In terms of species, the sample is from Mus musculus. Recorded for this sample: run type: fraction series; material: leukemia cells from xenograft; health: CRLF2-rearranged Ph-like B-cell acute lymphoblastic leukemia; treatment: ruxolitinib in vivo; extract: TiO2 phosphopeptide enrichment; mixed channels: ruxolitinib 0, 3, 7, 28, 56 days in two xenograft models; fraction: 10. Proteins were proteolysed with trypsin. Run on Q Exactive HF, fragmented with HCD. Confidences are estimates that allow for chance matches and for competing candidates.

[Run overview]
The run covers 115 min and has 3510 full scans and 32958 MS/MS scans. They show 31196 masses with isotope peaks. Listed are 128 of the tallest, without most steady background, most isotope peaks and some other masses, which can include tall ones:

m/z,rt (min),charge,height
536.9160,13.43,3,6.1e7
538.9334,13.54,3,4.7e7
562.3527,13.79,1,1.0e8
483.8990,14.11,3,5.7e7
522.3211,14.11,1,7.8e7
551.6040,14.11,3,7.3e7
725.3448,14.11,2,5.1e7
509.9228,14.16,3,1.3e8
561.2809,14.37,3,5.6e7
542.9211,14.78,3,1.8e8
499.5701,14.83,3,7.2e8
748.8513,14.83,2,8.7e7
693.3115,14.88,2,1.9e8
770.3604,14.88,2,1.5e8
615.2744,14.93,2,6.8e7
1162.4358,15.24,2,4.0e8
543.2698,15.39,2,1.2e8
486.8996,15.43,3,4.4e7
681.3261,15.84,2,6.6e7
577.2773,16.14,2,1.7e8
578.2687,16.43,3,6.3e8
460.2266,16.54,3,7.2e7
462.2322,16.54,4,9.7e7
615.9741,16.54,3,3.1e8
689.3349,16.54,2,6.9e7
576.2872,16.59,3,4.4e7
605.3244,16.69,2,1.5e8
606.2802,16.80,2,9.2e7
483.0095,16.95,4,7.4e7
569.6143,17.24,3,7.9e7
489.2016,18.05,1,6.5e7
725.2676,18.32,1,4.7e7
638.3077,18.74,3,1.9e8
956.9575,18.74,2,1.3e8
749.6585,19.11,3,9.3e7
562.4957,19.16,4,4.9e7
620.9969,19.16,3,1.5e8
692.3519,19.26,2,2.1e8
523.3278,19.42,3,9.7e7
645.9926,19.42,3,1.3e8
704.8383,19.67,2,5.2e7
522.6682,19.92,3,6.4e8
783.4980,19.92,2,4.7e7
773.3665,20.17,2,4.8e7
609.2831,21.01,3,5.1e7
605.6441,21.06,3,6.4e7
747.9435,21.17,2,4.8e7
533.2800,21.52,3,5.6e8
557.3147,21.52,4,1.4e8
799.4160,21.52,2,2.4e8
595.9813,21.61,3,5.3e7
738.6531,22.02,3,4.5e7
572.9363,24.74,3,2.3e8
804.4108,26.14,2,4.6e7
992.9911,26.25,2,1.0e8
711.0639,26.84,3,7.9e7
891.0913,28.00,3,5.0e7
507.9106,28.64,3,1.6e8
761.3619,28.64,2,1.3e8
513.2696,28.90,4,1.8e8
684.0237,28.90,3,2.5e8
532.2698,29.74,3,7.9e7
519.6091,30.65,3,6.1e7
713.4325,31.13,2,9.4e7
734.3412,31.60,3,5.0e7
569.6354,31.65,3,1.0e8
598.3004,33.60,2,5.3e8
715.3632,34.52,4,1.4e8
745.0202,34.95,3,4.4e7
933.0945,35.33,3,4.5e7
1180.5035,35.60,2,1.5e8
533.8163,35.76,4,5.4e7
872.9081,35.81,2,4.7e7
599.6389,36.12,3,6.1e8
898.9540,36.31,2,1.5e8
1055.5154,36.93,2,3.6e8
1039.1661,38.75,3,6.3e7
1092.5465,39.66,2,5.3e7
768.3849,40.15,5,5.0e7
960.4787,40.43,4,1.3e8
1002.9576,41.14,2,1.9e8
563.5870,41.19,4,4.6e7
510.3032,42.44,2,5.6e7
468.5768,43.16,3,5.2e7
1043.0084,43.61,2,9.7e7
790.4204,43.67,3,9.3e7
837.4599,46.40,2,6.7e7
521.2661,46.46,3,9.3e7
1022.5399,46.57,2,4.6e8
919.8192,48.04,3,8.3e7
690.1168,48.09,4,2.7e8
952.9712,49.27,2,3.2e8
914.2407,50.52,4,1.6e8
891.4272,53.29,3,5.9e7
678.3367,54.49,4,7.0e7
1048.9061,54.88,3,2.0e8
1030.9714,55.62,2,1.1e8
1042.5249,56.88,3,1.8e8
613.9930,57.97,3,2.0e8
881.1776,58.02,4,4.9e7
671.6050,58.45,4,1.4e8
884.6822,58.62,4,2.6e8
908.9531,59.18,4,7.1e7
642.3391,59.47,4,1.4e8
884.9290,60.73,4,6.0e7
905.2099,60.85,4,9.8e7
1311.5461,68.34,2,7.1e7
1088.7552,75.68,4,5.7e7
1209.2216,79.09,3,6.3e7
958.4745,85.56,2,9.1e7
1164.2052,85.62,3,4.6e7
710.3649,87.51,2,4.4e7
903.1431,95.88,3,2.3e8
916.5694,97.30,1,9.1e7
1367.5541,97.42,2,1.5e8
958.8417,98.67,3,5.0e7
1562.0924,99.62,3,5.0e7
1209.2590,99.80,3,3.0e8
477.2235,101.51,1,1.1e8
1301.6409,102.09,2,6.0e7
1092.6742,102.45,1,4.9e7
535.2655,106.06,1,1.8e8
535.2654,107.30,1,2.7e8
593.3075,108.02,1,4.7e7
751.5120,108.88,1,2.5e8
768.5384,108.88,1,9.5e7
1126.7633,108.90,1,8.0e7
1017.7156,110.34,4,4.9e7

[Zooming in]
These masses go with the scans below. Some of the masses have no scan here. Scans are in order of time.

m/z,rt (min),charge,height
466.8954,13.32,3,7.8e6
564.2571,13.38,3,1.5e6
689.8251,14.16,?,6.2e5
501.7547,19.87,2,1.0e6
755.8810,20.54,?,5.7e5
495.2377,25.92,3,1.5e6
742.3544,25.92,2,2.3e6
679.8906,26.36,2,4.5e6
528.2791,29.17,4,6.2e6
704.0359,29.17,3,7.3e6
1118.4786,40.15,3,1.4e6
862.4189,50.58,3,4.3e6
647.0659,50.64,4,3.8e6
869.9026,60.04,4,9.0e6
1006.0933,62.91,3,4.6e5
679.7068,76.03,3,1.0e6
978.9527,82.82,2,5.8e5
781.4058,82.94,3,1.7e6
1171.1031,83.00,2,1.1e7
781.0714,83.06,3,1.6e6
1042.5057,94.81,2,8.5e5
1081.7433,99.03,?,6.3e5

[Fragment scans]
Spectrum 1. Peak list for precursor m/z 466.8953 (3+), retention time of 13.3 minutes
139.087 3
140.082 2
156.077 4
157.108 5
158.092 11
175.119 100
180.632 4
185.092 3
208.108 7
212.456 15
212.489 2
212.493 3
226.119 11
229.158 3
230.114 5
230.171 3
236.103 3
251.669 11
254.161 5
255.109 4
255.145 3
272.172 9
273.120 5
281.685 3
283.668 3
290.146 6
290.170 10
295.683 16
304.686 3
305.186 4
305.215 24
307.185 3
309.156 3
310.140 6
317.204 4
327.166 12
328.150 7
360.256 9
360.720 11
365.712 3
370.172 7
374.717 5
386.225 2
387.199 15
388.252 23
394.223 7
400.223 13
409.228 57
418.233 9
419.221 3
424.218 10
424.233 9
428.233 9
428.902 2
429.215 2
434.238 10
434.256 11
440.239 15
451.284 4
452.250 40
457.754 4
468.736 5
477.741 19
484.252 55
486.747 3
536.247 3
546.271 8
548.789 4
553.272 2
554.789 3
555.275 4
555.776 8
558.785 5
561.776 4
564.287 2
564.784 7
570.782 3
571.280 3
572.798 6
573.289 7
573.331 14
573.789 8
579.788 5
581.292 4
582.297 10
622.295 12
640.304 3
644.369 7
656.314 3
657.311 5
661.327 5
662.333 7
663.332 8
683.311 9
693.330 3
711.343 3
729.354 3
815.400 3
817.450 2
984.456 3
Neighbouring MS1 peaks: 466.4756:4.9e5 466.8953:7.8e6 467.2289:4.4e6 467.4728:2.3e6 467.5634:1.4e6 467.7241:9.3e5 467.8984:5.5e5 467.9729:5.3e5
Rank 1: [+304.2071]-ERAS[+79.9663]SPPDR [50%] / [+304.2071]-ERASS[+79.9663]PPDR [50%]
Same sequence; the site is what is uncertain.
Ions assigned for the leading candidate:
157.108 y1-H2O
158.092 y1-NH3
175.119 y1
273.120 y2-NH3
290.146 y2
295.683 b2 2+
305.215 tag ion
310.140 PPD internal
365.712 b4-H3PO4 2+
370.172 y3-NH3
387.199 y3
409.228 b5-H3PO4 2+
434.238 parent-H3PO4 3+
434.256 b1
457.754 b6-H3PO4 2+
484.252 y4
553.272 y5-H2O
555.275 b7 2+
571.280 y5
573.331 b2-NH3
640.304 y6-H3PO4
644.369 b3-NH3
711.343 y7-H3PO4
817.450 b5-H3PO4

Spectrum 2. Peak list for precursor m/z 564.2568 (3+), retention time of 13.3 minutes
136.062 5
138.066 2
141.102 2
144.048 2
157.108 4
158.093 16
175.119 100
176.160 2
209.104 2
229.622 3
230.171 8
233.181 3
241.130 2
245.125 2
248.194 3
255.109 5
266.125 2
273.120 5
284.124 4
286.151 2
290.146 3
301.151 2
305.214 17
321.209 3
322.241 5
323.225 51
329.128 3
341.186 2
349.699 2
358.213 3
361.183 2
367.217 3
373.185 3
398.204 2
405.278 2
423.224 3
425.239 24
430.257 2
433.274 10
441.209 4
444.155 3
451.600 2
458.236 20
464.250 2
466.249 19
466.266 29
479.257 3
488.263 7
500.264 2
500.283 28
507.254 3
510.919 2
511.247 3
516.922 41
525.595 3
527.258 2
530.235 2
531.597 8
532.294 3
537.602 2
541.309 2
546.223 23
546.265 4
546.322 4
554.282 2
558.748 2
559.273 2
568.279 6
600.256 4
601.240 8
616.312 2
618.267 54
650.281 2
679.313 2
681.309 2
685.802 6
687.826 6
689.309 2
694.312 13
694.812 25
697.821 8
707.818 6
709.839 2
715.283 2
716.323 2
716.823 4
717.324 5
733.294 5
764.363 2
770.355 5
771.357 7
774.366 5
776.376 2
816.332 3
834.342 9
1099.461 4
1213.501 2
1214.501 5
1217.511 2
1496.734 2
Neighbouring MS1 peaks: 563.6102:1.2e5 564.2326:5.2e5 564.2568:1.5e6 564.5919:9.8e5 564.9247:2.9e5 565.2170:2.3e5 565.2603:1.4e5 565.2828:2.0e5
Rank 1: [+304.2071]-QTS[+79.9663]RTDC[+57.0215]PADR [70%] / [+304.2071]-QT[+79.9663]SRTDC[+57.0215]PADR [15%] / [+304.2071]-QTSRT[+79.9663]DC[+57.0215]PADR [15%]
Same sequence; the site is what is uncertain.
Ions assigned for the leading candidate:
157.108 y1-H2O
158.093 y1-NH3
175.119 y1
229.622 y4 2+
273.120 y2-NH3
284.124 PAD internal
290.146 y2
305.214 tag ion
329.128 C[+57.0215]PA internal
361.183 y3
373.185 RTD internal
405.278 a1
433.274 b1
441.209 y4-NH3
444.155 DC[+57.0215]PA internal
458.236 y4
488.263 b6-H3PO4 2+
530.235 y9-H3PO4 2+
531.597 parent-H3PO4 3+
568.279 b7-H3PO4 2+
600.256 y5-H2O
601.240 y5-NH3
618.267 y5
709.839 b10-H3PO4 2+
715.283 y6-H2O
733.294 y6
816.332 y7-H2O
834.342 y7

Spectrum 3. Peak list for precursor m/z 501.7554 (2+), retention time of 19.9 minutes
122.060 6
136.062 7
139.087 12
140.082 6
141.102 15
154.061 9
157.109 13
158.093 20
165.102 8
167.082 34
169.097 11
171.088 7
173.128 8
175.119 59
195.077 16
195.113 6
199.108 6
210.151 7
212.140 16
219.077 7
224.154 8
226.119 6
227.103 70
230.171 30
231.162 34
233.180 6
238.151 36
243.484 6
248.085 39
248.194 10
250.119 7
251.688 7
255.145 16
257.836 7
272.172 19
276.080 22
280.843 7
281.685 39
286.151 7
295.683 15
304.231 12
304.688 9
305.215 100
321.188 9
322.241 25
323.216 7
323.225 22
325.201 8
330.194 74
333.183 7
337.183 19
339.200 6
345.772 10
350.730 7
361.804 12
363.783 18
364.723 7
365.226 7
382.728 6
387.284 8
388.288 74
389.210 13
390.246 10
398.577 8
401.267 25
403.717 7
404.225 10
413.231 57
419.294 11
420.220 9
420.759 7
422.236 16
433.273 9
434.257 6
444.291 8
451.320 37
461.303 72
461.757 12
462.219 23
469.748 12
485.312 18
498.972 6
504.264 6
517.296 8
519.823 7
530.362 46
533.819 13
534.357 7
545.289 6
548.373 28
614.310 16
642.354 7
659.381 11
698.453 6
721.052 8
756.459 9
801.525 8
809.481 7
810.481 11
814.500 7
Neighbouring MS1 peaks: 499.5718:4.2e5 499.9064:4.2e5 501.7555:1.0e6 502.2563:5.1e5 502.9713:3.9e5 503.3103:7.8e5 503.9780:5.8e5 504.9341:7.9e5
Rank 1: not identified

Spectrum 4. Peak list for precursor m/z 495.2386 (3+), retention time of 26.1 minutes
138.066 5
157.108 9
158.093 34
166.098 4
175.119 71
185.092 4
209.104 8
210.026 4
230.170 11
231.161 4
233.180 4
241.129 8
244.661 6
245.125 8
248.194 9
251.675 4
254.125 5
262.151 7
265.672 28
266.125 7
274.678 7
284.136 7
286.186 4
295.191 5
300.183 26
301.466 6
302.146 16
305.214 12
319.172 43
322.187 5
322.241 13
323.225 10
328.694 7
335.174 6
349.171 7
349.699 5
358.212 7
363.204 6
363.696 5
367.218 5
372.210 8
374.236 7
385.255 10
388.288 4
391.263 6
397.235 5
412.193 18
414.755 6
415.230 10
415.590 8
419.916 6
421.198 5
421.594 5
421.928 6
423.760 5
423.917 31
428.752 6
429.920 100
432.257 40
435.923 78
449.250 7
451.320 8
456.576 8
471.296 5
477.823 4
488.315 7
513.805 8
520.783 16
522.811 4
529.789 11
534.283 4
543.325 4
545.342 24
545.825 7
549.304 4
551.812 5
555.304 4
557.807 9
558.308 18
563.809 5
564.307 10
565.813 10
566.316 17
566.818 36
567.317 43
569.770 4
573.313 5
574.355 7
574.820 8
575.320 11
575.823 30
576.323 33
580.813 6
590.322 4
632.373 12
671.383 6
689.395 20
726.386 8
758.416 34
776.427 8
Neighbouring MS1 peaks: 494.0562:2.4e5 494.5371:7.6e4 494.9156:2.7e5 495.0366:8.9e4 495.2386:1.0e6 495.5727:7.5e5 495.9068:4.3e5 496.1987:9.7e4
Rank 1: [+304.2071]-S[+79.9663]RS[+79.9663]GSIIGSR [99%]
Ions assigned:
157.108 y1-H2O
158.093 y1-NH3
175.119 y1
245.125 y2-NH3
262.151 y2
265.672 b2-H3PO4 2+
302.146 y3-NH3
305.214 tag ion
319.172 y3
349.171 b3-H3PO4 2+
415.230 y4-NH3
421.198 b5-H3PO4 2+
432.257 y4
534.283 b7-H3PO4 2+
545.342 y5
632.373 y6
671.383 y7-H2O
689.395 y7
758.416 y8-H3PO4

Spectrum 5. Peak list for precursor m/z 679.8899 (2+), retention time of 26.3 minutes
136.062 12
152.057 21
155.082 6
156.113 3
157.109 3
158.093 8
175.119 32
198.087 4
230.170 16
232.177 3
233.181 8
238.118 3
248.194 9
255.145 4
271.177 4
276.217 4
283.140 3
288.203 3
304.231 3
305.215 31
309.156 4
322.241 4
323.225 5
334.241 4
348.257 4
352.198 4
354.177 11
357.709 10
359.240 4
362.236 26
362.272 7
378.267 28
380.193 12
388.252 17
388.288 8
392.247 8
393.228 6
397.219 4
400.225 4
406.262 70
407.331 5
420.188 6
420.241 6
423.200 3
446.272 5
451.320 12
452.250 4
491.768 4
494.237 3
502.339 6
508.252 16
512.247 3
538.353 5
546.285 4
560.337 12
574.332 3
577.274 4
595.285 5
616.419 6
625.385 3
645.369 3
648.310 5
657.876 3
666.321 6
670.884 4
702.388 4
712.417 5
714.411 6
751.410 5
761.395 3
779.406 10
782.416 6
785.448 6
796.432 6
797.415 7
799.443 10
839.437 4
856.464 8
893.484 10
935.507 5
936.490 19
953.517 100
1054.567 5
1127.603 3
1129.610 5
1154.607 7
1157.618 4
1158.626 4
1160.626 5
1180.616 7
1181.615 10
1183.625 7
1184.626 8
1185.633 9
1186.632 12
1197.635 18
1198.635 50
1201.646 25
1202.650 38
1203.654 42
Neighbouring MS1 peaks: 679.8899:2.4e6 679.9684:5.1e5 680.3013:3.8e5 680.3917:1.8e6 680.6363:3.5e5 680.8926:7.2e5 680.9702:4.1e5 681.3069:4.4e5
Rank 1: [+304.2071]-TPGPGAQSALR [99%]
Ions assigned:
157.109 y1-H2O
158.093 y1-NH3
175.119 y1
271.177 y2-NH3
283.140 GPGA internal
288.203 y2
305.215 tag ion
309.156 PGPG internal
354.177 PGAQ internal
359.240 y3
378.267 a1
380.193 PGPGA internal
400.225 y8 2+
406.262 b1
446.272 y4
508.252 PGPGAQ internal
512.247 PGAQSA internal
560.337 b3
574.332 y5
645.369 y6
670.884 parent-H2O 2+
702.388 y7
714.411 b5
782.416 y8-NH3
785.448 b6
799.443 y8
839.437 y9-NH3
856.464 y9
935.507 y10-H2O
936.490 y10-NH3
953.517 y10

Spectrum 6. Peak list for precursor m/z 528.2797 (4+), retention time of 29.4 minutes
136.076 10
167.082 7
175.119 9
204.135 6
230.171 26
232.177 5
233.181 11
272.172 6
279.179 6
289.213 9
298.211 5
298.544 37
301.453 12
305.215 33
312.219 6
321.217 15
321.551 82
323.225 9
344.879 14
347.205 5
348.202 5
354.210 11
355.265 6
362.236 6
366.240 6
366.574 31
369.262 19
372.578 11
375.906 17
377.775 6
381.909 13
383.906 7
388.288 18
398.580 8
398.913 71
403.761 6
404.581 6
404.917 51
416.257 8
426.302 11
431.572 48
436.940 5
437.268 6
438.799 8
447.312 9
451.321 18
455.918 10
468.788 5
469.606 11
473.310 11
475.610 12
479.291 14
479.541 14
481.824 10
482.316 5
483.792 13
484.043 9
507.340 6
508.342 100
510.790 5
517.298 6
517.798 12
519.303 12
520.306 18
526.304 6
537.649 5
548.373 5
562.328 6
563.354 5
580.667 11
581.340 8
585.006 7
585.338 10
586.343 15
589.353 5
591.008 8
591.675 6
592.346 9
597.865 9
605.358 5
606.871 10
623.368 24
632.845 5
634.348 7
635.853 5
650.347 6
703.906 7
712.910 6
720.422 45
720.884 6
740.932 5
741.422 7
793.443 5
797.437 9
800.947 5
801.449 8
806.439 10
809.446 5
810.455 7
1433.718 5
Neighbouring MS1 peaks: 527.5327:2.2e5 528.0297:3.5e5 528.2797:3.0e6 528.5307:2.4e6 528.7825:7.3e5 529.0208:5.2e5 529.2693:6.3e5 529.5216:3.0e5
Rank 1: [+304.2071]-K[+304.2071]RS[+79.9663]YS[+79.9663]PDGK[+304.2071] [95%]
Ions assigned:
136.076 Imm-Y
298.544 b2 3+
305.215 tag ion
354.210 b3 3+
369.262 b1 2+
438.799 b2-NH3 2+
447.312 b2 2+
451.321 y1
481.824 b3-H3PO4 2+
508.342 y2
563.354 b4-H3PO4 2+
605.358 y3-H2O
623.368 y3
720.422 y4

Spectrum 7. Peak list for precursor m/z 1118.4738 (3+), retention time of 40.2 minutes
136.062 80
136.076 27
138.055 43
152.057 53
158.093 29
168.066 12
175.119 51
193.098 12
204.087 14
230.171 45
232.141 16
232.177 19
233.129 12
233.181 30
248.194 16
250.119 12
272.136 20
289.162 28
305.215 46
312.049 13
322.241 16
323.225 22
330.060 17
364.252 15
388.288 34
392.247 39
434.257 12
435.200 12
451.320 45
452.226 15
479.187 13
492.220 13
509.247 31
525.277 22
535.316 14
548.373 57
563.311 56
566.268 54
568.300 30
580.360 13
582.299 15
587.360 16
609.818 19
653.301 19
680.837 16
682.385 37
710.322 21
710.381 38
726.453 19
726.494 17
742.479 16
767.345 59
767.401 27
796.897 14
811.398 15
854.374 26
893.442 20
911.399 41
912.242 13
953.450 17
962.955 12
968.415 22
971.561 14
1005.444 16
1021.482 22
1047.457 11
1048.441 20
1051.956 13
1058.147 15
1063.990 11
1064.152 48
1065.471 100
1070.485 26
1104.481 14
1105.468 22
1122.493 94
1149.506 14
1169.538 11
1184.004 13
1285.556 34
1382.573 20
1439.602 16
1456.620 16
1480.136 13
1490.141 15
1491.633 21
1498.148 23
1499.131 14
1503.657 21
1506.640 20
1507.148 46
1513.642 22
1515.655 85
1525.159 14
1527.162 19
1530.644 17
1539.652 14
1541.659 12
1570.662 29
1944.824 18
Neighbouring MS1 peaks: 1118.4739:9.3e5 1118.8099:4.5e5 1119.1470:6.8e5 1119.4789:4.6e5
Rank 1: [+304.2071]-SGNFGGS[+79.9663]RNM[+15.9949]GGPYGGGNYGPGGSGGSGGYGGR with an M+1 precursor [70%] / [+304.2071]-SGNFGGS[+79.9663]RN[+0.9840]M[+15.9949]GGPYGGGNYGPGGSGGSGGYGGR [20%] / [+304.2071]-SGNFGGS[+79.9663]RNMGGP[+15.9949]YGGGNYGPGGSGGSGGYGGR with an M+1 precursor [5%]
Ions assigned for the leading candidate:
136.076 Imm-Y
158.093 y1-NH3
175.119 y1
232.141 y2
272.136 y3-NH3
289.162 y3
305.215 tag ion
364.252 a1
392.247 b1
435.200 y4-NH3
452.226 y4
492.220 y5-NH3
509.247 y5
525.277 b8-H3PO4 2+
535.316 a3
563.311 b3
566.268 y6
582.299 b9-H3PO4 2+
653.301 y7
682.385 a4
710.322 y8
710.381 b4
767.345 y9
767.401 b5
854.374 y10
893.442 b7-H3PO4
911.399 y11
968.415 y12
1047.457 y13-H2O
1048.441 y13-NH3
1065.471 y13
1104.481 y14-H2O
1105.468 y14-NH3
1122.493 y14
1184.004 b21-H2O 2+
1285.556 y15
1382.573 y16-NH3
1439.602 y17-NH3
1456.620 y17
1513.642 y18
1570.662 y19
1944.824 y23

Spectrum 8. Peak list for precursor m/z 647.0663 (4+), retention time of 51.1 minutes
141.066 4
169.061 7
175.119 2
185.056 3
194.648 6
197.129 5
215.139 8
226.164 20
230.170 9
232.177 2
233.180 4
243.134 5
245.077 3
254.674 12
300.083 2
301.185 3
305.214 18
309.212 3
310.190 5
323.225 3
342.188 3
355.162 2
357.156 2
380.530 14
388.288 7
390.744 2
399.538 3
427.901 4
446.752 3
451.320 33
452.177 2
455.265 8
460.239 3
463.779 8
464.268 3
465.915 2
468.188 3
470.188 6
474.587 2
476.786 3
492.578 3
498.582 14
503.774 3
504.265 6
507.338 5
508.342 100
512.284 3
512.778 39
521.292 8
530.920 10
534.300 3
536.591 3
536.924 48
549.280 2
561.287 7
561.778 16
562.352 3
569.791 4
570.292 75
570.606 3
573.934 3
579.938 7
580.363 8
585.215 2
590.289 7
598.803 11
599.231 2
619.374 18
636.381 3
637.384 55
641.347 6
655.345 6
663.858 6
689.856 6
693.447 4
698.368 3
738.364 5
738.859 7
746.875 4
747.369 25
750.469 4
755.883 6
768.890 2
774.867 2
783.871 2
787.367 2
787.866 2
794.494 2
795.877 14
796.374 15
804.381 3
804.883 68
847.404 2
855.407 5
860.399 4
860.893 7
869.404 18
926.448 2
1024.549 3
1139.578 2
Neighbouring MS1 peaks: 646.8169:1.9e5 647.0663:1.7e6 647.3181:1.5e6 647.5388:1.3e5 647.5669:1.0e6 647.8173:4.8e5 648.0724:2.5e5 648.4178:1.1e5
Rank 1: [+304.2071]-RRYEDDGIS[+79.9663]DDEIEGK[+304.2071] [99%]
Ions assigned:
215.139 EI-CO internal
226.164 y1 2+
243.134 EI internal
245.077 ED internal
254.674 y2 2+
305.214 tag ion
309.212 b2 2+
310.190 y3-H2O 2+
342.188 b5 3+
380.530 b6 3+
390.744 b3 2+
399.538 b7 3+
446.752 b4-NH3 2+
451.320 y1
455.265 b4 2+
503.774 b5-H2O 2+
504.265 b5-NH3 2+
508.342 y2
512.778 b5 2+
561.287 b6-H2O 2+
561.778 b6-NH3 2+
570.292 b6 2+
590.289 b7-NH3 2+
598.803 b7 2+
619.374 y3-H2O
637.384 y3
655.345 b8 2+
689.856 b9-H3PO4 2+
747.369 b10-H3PO4 2+
750.469 y4
804.883 b11-H3PO4 2+
869.404 b12-H3PO4 2+
1024.549 b5
1139.578 b6

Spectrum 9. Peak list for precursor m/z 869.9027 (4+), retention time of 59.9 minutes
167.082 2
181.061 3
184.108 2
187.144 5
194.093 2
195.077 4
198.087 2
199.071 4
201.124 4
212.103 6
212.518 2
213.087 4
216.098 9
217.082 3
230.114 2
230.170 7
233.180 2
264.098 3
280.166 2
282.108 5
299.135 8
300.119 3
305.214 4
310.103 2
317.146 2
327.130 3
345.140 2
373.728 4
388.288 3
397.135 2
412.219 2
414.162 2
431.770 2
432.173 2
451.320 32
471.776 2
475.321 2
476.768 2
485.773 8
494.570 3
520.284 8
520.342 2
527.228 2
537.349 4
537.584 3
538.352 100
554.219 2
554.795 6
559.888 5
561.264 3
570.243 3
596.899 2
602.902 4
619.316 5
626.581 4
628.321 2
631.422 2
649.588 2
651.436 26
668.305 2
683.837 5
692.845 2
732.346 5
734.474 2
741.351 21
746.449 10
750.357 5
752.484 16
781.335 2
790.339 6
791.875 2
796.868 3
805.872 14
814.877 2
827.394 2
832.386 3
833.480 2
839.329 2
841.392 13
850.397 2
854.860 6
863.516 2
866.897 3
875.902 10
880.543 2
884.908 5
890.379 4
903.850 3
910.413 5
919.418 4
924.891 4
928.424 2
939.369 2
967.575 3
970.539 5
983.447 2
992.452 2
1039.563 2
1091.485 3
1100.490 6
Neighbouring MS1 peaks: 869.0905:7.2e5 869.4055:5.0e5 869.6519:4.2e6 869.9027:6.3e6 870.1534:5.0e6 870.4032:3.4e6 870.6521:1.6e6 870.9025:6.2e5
Rank 1: none found

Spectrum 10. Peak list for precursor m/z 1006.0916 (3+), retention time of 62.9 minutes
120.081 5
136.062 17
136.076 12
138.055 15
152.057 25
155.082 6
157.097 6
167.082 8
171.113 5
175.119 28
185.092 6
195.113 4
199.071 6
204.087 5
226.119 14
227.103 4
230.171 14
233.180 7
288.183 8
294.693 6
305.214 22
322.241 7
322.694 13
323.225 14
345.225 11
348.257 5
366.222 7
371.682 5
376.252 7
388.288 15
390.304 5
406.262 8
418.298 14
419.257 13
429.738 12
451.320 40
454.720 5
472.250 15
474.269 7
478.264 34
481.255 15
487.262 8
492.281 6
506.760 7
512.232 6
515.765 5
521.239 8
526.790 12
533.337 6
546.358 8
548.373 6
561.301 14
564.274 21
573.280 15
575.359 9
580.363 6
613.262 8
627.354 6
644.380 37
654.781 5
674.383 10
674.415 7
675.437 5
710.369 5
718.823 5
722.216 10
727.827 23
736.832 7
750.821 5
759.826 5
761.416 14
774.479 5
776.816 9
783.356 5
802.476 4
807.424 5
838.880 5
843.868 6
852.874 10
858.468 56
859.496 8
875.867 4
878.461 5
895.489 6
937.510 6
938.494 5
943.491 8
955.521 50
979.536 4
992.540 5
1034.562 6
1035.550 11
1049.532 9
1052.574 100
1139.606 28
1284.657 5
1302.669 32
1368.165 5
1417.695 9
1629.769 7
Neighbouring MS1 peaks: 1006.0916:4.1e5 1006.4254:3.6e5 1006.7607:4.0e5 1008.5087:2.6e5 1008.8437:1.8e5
Rank 1: [+304.2071]-NRS[+79.9663]PSDS[+79.9663]DM[+15.9949]EDYSPPPSLSEVAR [90%]
Ions assigned:
136.076 Imm-Y
157.097 PS-CO internal
167.082 PS-H2O internal
171.113 VA internal
175.119 y1
185.092 PS internal
195.113 PP internal
288.183 b2 2+
305.214 tag ion
322.694 b3-H3PO4 2+
345.225 y3
371.682 b3 2+
419.257 b1
429.738 y8 2+
454.720 b5-H2O 2+
472.250 b6-H3PO4 2+
474.269 y4
478.264 y9 2+
492.281 PPPSL internal
512.232 b6-H2O 2+
521.239 b6 2+
526.790 y10 2+
561.301 y5
575.359 b2
613.262 b8-H3PO4 2+
644.380 b3-H3PO4
674.383 y6
761.416 y7
838.880 y15-NH3 2+
858.468 y8
937.510 y9-H2O
938.494 y9-NH3
943.491 b6-H3PO4
955.521 y9
1034.562 y10-H2O
1035.550 y10-NH3
1052.574 y10
1139.606 y11
1284.657 y12-H2O
1302.669 y12
1417.695 y13
1629.769 y15-CH4SO

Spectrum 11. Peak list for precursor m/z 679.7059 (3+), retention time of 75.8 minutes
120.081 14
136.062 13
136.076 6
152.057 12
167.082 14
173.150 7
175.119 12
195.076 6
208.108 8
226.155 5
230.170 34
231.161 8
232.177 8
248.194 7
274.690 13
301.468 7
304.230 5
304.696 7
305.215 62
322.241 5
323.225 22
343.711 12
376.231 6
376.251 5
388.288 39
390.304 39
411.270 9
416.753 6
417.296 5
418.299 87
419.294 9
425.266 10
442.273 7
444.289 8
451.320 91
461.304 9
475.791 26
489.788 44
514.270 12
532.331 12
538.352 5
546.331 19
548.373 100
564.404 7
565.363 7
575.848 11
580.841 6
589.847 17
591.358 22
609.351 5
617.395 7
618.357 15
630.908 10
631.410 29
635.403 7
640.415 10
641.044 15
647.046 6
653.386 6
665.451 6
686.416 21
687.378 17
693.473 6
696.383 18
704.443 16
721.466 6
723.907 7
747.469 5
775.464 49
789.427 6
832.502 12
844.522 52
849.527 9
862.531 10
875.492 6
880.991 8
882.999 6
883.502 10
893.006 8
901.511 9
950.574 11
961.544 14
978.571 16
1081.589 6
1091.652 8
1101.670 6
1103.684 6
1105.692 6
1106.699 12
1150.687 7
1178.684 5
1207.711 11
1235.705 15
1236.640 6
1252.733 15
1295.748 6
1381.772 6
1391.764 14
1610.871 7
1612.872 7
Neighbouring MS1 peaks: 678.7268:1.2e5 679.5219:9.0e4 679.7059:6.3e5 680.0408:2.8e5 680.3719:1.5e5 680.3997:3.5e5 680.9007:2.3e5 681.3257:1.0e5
Rank 1: [+304.2071]-RFIQELSGSS[+79.9663]PK[+304.2071] [60%] / [+304.2071]-RFIQELSGS[+79.9663]SPK[+304.2071] [40%]
Same sequence; the site is what is uncertain.
Ions assigned for the leading candidate:
120.081 Imm-F
231.161 b1 2+
274.690 y2 2+
304.696 b2 2+
305.215 tag ion
416.753 b4-NH3 2+
425.266 b4 2+
451.320 y1
489.788 b5 2+
546.331 b6 2+
548.373 y2
580.841 b7-H2O 2+
589.847 b7 2+
591.358 b2-NH3
609.351 b8-H2O 2+
617.395 y3-H3PO4
618.357 b8 2+
647.046 parent-H3PO4 3+
693.473 a3
696.383 b10-H3PO4 2+
704.443 b3-NH3
721.466 b3
832.502 b4-NH3
849.527 b4
950.574 a5
961.544 b5-NH3
978.571 b5
1091.652 b6
1150.687 a7
1178.684 b7
1207.711 a8
1235.705 b8
1391.764 b10-H3PO4

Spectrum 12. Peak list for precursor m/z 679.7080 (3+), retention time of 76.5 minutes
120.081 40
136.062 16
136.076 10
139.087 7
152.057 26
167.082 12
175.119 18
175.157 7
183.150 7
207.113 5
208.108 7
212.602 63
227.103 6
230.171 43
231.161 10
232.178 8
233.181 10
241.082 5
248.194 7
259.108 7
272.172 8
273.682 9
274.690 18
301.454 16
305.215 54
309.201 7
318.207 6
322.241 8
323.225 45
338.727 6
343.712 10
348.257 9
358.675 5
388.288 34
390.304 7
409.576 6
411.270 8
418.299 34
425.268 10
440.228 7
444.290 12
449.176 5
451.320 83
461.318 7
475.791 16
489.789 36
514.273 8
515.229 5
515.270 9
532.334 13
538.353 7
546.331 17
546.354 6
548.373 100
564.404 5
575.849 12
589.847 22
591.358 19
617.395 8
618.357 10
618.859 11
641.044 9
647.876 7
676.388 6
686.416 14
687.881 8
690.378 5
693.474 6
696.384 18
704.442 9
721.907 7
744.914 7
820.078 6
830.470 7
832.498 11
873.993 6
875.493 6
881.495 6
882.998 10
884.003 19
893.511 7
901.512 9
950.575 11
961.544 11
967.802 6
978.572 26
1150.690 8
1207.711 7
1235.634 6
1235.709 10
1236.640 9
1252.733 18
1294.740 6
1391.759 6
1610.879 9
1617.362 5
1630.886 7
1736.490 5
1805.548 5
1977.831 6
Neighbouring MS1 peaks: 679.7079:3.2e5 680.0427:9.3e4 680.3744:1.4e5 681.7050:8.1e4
Rank 1: [+304.2071]-RFIQELSGSS[+79.9663]PK[+304.2071] [95%]
Ions assigned:
120.081 Imm-F
231.161 b1 2+
274.690 y2 2+
305.215 tag ion
309.201 y3-H3PO4 2+
425.268 b4 2+
451.320 y1
461.318 b1
489.789 b5 2+
546.331 b6 2+
548.373 y2
589.847 b7 2+
591.358 b2-NH3
617.395 y3-H3PO4
618.357 b8 2+
618.859 b8 2+ iso1
693.474 a3
696.384 b10-H3PO4 2+
704.442 b3-NH3
744.914 b11-H3PO4 2+
832.498 b4-NH3
950.575 a5
961.544 b5-NH3
978.572 b5
1207.711 a8
1235.709 b8
1391.759 b10-H3PO4

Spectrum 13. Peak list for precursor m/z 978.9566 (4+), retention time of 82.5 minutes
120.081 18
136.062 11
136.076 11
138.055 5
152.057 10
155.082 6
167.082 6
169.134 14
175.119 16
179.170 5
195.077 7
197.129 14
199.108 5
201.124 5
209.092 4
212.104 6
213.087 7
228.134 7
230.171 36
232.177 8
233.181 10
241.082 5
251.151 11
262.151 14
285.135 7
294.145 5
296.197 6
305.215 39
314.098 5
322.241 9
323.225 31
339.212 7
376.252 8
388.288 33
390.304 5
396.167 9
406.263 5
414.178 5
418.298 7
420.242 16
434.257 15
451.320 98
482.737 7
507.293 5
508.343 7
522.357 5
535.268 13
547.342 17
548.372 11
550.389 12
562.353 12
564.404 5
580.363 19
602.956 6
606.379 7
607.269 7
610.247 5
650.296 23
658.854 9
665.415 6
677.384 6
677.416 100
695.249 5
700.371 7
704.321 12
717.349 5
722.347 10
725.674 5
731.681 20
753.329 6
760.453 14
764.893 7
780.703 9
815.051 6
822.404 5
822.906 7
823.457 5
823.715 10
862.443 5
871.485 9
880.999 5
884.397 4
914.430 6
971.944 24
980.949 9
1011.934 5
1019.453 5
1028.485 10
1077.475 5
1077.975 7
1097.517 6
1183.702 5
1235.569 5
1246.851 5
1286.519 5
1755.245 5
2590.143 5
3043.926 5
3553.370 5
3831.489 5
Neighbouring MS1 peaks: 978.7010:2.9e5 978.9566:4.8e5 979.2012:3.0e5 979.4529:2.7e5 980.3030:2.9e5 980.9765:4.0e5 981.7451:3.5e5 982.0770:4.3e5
Rank 1: [+304.2071]-DDDAYK[+304.2071]T[+79.9663]EDS[+79.9663]DDIHFEPVVQM[+15.9949]PEK[+304.2071] with an M+1 precursor [90%] / [+304.2071]-DDDAYK[+304.2071]T[+79.9663]EDS[+79.9663]DDIHFEP[+15.9949]VVQMPEK[+304.2071] with an M+1 precursor [10%]
Same sequence; the site is what is uncertain.
Ions assigned for the leading candidate:
120.081 Imm-F
136.076 Imm-Y
296.197 PVV internal
305.215 tag ion
339.212 y3 2+
396.167 HFE-H2O internal
414.178 HFE internal
420.242 b1
451.320 y1
535.268 b2
562.353 y2-H2O
580.363 y2
650.296 b3
658.854 b6 2+
677.416 y3
700.371 b7-H3PO4 2+
760.453 y4-CH4SO
764.893 b8-H3PO4 2+
822.404 b9-H3PO4 2+
822.906 b9-H3PO4 2+ iso1
884.397 b5
1077.475 b13-H3PO4 2+
1077.975 b13-H3PO4 2+ iso1
1183.702 y8-CH4SO

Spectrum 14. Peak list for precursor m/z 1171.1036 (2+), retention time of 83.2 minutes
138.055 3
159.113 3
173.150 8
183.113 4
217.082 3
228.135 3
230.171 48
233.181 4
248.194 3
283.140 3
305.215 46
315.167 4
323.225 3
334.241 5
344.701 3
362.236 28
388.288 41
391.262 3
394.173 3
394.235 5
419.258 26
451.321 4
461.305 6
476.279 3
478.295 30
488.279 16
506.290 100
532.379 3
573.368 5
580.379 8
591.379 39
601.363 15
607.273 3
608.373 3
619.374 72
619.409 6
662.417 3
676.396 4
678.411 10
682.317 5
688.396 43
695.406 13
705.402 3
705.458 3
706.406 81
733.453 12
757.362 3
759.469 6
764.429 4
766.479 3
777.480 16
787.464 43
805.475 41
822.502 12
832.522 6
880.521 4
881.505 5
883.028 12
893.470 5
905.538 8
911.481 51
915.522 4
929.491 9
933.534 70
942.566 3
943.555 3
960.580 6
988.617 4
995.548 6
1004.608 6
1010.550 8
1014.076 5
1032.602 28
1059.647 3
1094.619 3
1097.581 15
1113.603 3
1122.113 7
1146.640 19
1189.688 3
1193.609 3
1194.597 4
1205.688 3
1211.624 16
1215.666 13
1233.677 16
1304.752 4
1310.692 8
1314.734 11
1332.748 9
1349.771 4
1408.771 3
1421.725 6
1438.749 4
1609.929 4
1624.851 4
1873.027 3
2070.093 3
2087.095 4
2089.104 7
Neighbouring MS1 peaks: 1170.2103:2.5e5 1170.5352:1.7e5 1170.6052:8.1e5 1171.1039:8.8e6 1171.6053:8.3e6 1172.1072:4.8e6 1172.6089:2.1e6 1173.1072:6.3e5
Rank 1: [+304.2071]-GGSISVQVNSVK[+304.2071]FDS[+79.9663]E [99%]
Ions assigned:
217.082 y2-H3PO4
228.135 VQ internal
305.215 tag ion
315.167 SVQ internal
334.241 a1
362.236 b1
391.262 a2
419.258 b2
478.295 a3
488.279 b3-H2O
506.290 b3
532.379 VK[+304.2071] internal
580.379 K[+304.2071]F internal
591.379 a4
601.363 b4-H2O
619.374 b4
619.409 SVK[+304.2071] internal
678.411 a5
688.396 b5-H2O
695.406 K[+304.2071]FD internal
706.406 b5
733.453 NSVK[+304.2071] internal
766.479 SVK[+304.2071]F internal
777.480 a6
787.464 b6-H2O
805.475 b6
883.028 b12 2+
905.538 a7
911.481 y5-H3PO4
915.522 b7-H2O
933.534 b7
1004.608 a8
1010.550 y6-H3PO4
1014.076 b14 2+
1032.602 b8
1097.581 b15 2+
1122.113 parent-H3PO4 2+
1146.640 b9
1205.688 a10
1211.624 y8-H3PO4
1215.666 b10-H2O
1233.677 b10
1304.752 a11
1310.692 y9-H3PO4
1314.734 b11-H2O
1332.748 b11
1438.749 y10-H3PO4
1624.851 y12-H3PO4

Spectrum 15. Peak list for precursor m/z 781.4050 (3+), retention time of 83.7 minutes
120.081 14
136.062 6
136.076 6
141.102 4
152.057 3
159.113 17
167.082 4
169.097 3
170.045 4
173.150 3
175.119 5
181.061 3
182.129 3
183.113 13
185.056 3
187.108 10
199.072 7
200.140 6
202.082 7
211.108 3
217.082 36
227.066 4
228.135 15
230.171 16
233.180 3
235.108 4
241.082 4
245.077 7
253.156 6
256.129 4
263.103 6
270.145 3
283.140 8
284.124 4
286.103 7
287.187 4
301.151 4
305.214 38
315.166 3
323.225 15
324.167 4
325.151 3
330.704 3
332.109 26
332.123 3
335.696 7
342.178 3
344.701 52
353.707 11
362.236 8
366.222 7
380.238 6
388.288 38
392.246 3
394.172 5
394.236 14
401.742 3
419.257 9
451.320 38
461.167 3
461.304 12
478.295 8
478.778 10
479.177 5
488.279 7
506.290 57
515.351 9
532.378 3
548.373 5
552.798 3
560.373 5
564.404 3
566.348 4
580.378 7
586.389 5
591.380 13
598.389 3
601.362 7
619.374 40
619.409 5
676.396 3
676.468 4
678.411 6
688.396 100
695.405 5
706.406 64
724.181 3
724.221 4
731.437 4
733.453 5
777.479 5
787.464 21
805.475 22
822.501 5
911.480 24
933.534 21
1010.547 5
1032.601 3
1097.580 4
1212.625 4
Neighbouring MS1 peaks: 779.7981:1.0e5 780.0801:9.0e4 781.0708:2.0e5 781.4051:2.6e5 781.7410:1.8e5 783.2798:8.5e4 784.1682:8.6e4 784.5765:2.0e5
Rank 1: [+304.2071]-GGSISVQVNSVK[+304.2071]FDS[+79.9663]E with an M+1 precursor [95%]
Ions assigned:
120.081 Imm-F
159.113 SV-CO internal
169.097 SV-H2O internal
187.108 SV internal
200.140 VQ-CO internal
202.082 NS internal
217.082 y2-H3PO4
228.135 VQ internal
235.108 FD-CO internal
263.103 FD internal
283.140 VNS-H2O internal
301.151 VNS internal
305.214 tag ion
315.166 SVQ internal
332.109 y3-H3PO4
342.178 QVN internal
362.236 b1
419.257 b2
478.295 a3
479.177 y4-H3PO4
488.279 b3-H2O
506.290 b3
532.378 VK[+304.2071] internal
580.378 K[+304.2071]F internal
591.380 a4
601.362 b4-H2O
619.374 b4
619.409 SVK[+304.2071] internal
678.411 a5
688.396 b5-H2O
695.405 K[+304.2071]FD internal
706.406 b5
733.453 NSVK[+304.2071] internal
777.479 a6
787.464 b6-H2O
805.475 b6
911.480 y5-H3PO4
933.534 b7
1010.547 y6-H3PO4
1032.601 b8
1097.580 b15 2+

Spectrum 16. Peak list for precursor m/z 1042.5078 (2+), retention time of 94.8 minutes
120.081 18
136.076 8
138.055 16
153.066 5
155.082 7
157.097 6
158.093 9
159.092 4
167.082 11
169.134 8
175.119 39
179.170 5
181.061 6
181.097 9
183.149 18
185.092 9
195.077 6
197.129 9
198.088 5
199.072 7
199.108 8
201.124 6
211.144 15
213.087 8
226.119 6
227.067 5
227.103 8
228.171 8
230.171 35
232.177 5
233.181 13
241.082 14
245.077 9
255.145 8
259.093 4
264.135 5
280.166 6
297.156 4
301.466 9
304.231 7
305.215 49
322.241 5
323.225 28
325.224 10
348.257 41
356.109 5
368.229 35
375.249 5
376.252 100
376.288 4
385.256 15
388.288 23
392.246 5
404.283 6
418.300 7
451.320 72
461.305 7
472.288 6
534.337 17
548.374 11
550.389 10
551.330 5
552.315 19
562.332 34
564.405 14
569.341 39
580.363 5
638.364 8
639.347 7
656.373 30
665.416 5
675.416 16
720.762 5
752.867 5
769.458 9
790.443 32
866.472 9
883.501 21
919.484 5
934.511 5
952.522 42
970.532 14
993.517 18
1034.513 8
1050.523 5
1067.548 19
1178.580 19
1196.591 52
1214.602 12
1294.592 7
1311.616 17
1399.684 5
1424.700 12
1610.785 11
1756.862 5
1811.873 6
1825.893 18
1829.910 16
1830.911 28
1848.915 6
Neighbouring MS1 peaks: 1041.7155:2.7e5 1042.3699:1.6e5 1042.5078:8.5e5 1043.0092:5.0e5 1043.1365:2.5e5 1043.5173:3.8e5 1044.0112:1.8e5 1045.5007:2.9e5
Rank 1: [+304.2071]-AWLDEDS[+79.9663]NLSPSPLR [99%]
Ions assigned:
157.097 SP-CO internal
158.093 y1-NH3
159.092 Imm-W
167.082 SP-H2O internal
175.119 y1
183.149 PL-CO internal
185.092 SP internal
201.124 LS internal
211.144 PL internal
227.067 DE-H2O internal
245.077 DE internal
305.215 tag ion
348.257 a1
368.229 y3-NH3
376.252 b1
385.256 y3
472.288 y4
534.337 a2
551.330 y5-H2O
552.315 y5-NH3
562.332 b2
569.341 y5
638.364 y6-H2O
639.347 y6-NH3
656.373 y6
675.416 b3
769.458 y7
790.443 b4
866.472 y8-NH3
883.501 y8
919.484 b5
952.522 y9-H3PO4
993.517 parent-H3PO4 2+
1034.513 b6
1067.548 y10-H3PO4
1196.591 y11-H3PO4
1311.616 y12-H3PO4
1424.700 y13-H3PO4
1610.785 y14-H3PO4

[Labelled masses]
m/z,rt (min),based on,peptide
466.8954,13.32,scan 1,[+304.2071]-ERAS[+79.9663]SPPDR (site uncertain)
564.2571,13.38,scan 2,[+304.2071]-QTS[+79.9663]RTDC[+57.0215]PADR (site uncertain)
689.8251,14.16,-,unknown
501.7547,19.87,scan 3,unknown
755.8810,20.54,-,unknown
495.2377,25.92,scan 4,[+304.2071]-S[+79.9663]RS[+79.9663]GSIIGSR
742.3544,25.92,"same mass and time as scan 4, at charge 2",[+304.2071]-S[+79.9663]RS[+79.9663]GSIIGSR
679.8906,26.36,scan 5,[+304.2071]-TPGPGAQSALR
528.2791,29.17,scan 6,[+304.2071]-K[+304.2071]RS[+79.9663]YS[+79.9663]PDGK[+304.2071]
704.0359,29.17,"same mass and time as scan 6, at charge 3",[+304.2071]-K[+304.2071]RS[+79.9663]YS[+79.9663]PDGK[+304.2071]
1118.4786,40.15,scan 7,[+304.2071]-SGNFGGS[+79.9663]RNM[+15.9949]GGPYGGGNYGPGGSGGSGGYGGR with an M+1 precursor (modification uncertain)
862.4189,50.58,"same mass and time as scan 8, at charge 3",[+304.2071]-RRYEDDGIS[+79.9663]DDEIEGK[+304.2071]
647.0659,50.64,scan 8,[+304.2071]-RRYEDDGIS[+79.9663]DDEIEGK[+304.2071]
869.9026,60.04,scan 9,unknown
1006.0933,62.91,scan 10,[+304.2071]-NRS[+79.9663]PSDS[+79.9663]DM[+15.9949]EDYSPPPSLSEVAR
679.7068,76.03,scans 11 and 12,[+304.2071]-RFIQELSGSS[+79.9663]PK[+304.2071]
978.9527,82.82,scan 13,[+304.2071]-DDDAYK[+304.2071]T[+79.9663]EDS[+79.9663]DDIHFEPVVQM[+15.9949]PEK[+304.2071] with an M+1 precursor (site uncertain)
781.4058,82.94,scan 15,[+304.2071]-GGSISVQVNSVK[+304.2071]FDS[+79.9663]E with an M+1 precursor
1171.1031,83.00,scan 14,[+304.2071]-GGSISVQVNSVK[+304.2071]FDS[+79.9663]E
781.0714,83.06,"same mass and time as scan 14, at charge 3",[+304.2071]-GGSISVQVNSVK[+304.2071]FDS[+79.9663]E
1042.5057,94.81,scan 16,[+304.2071]-AWLDEDS[+79.9663]NLSPSPLR
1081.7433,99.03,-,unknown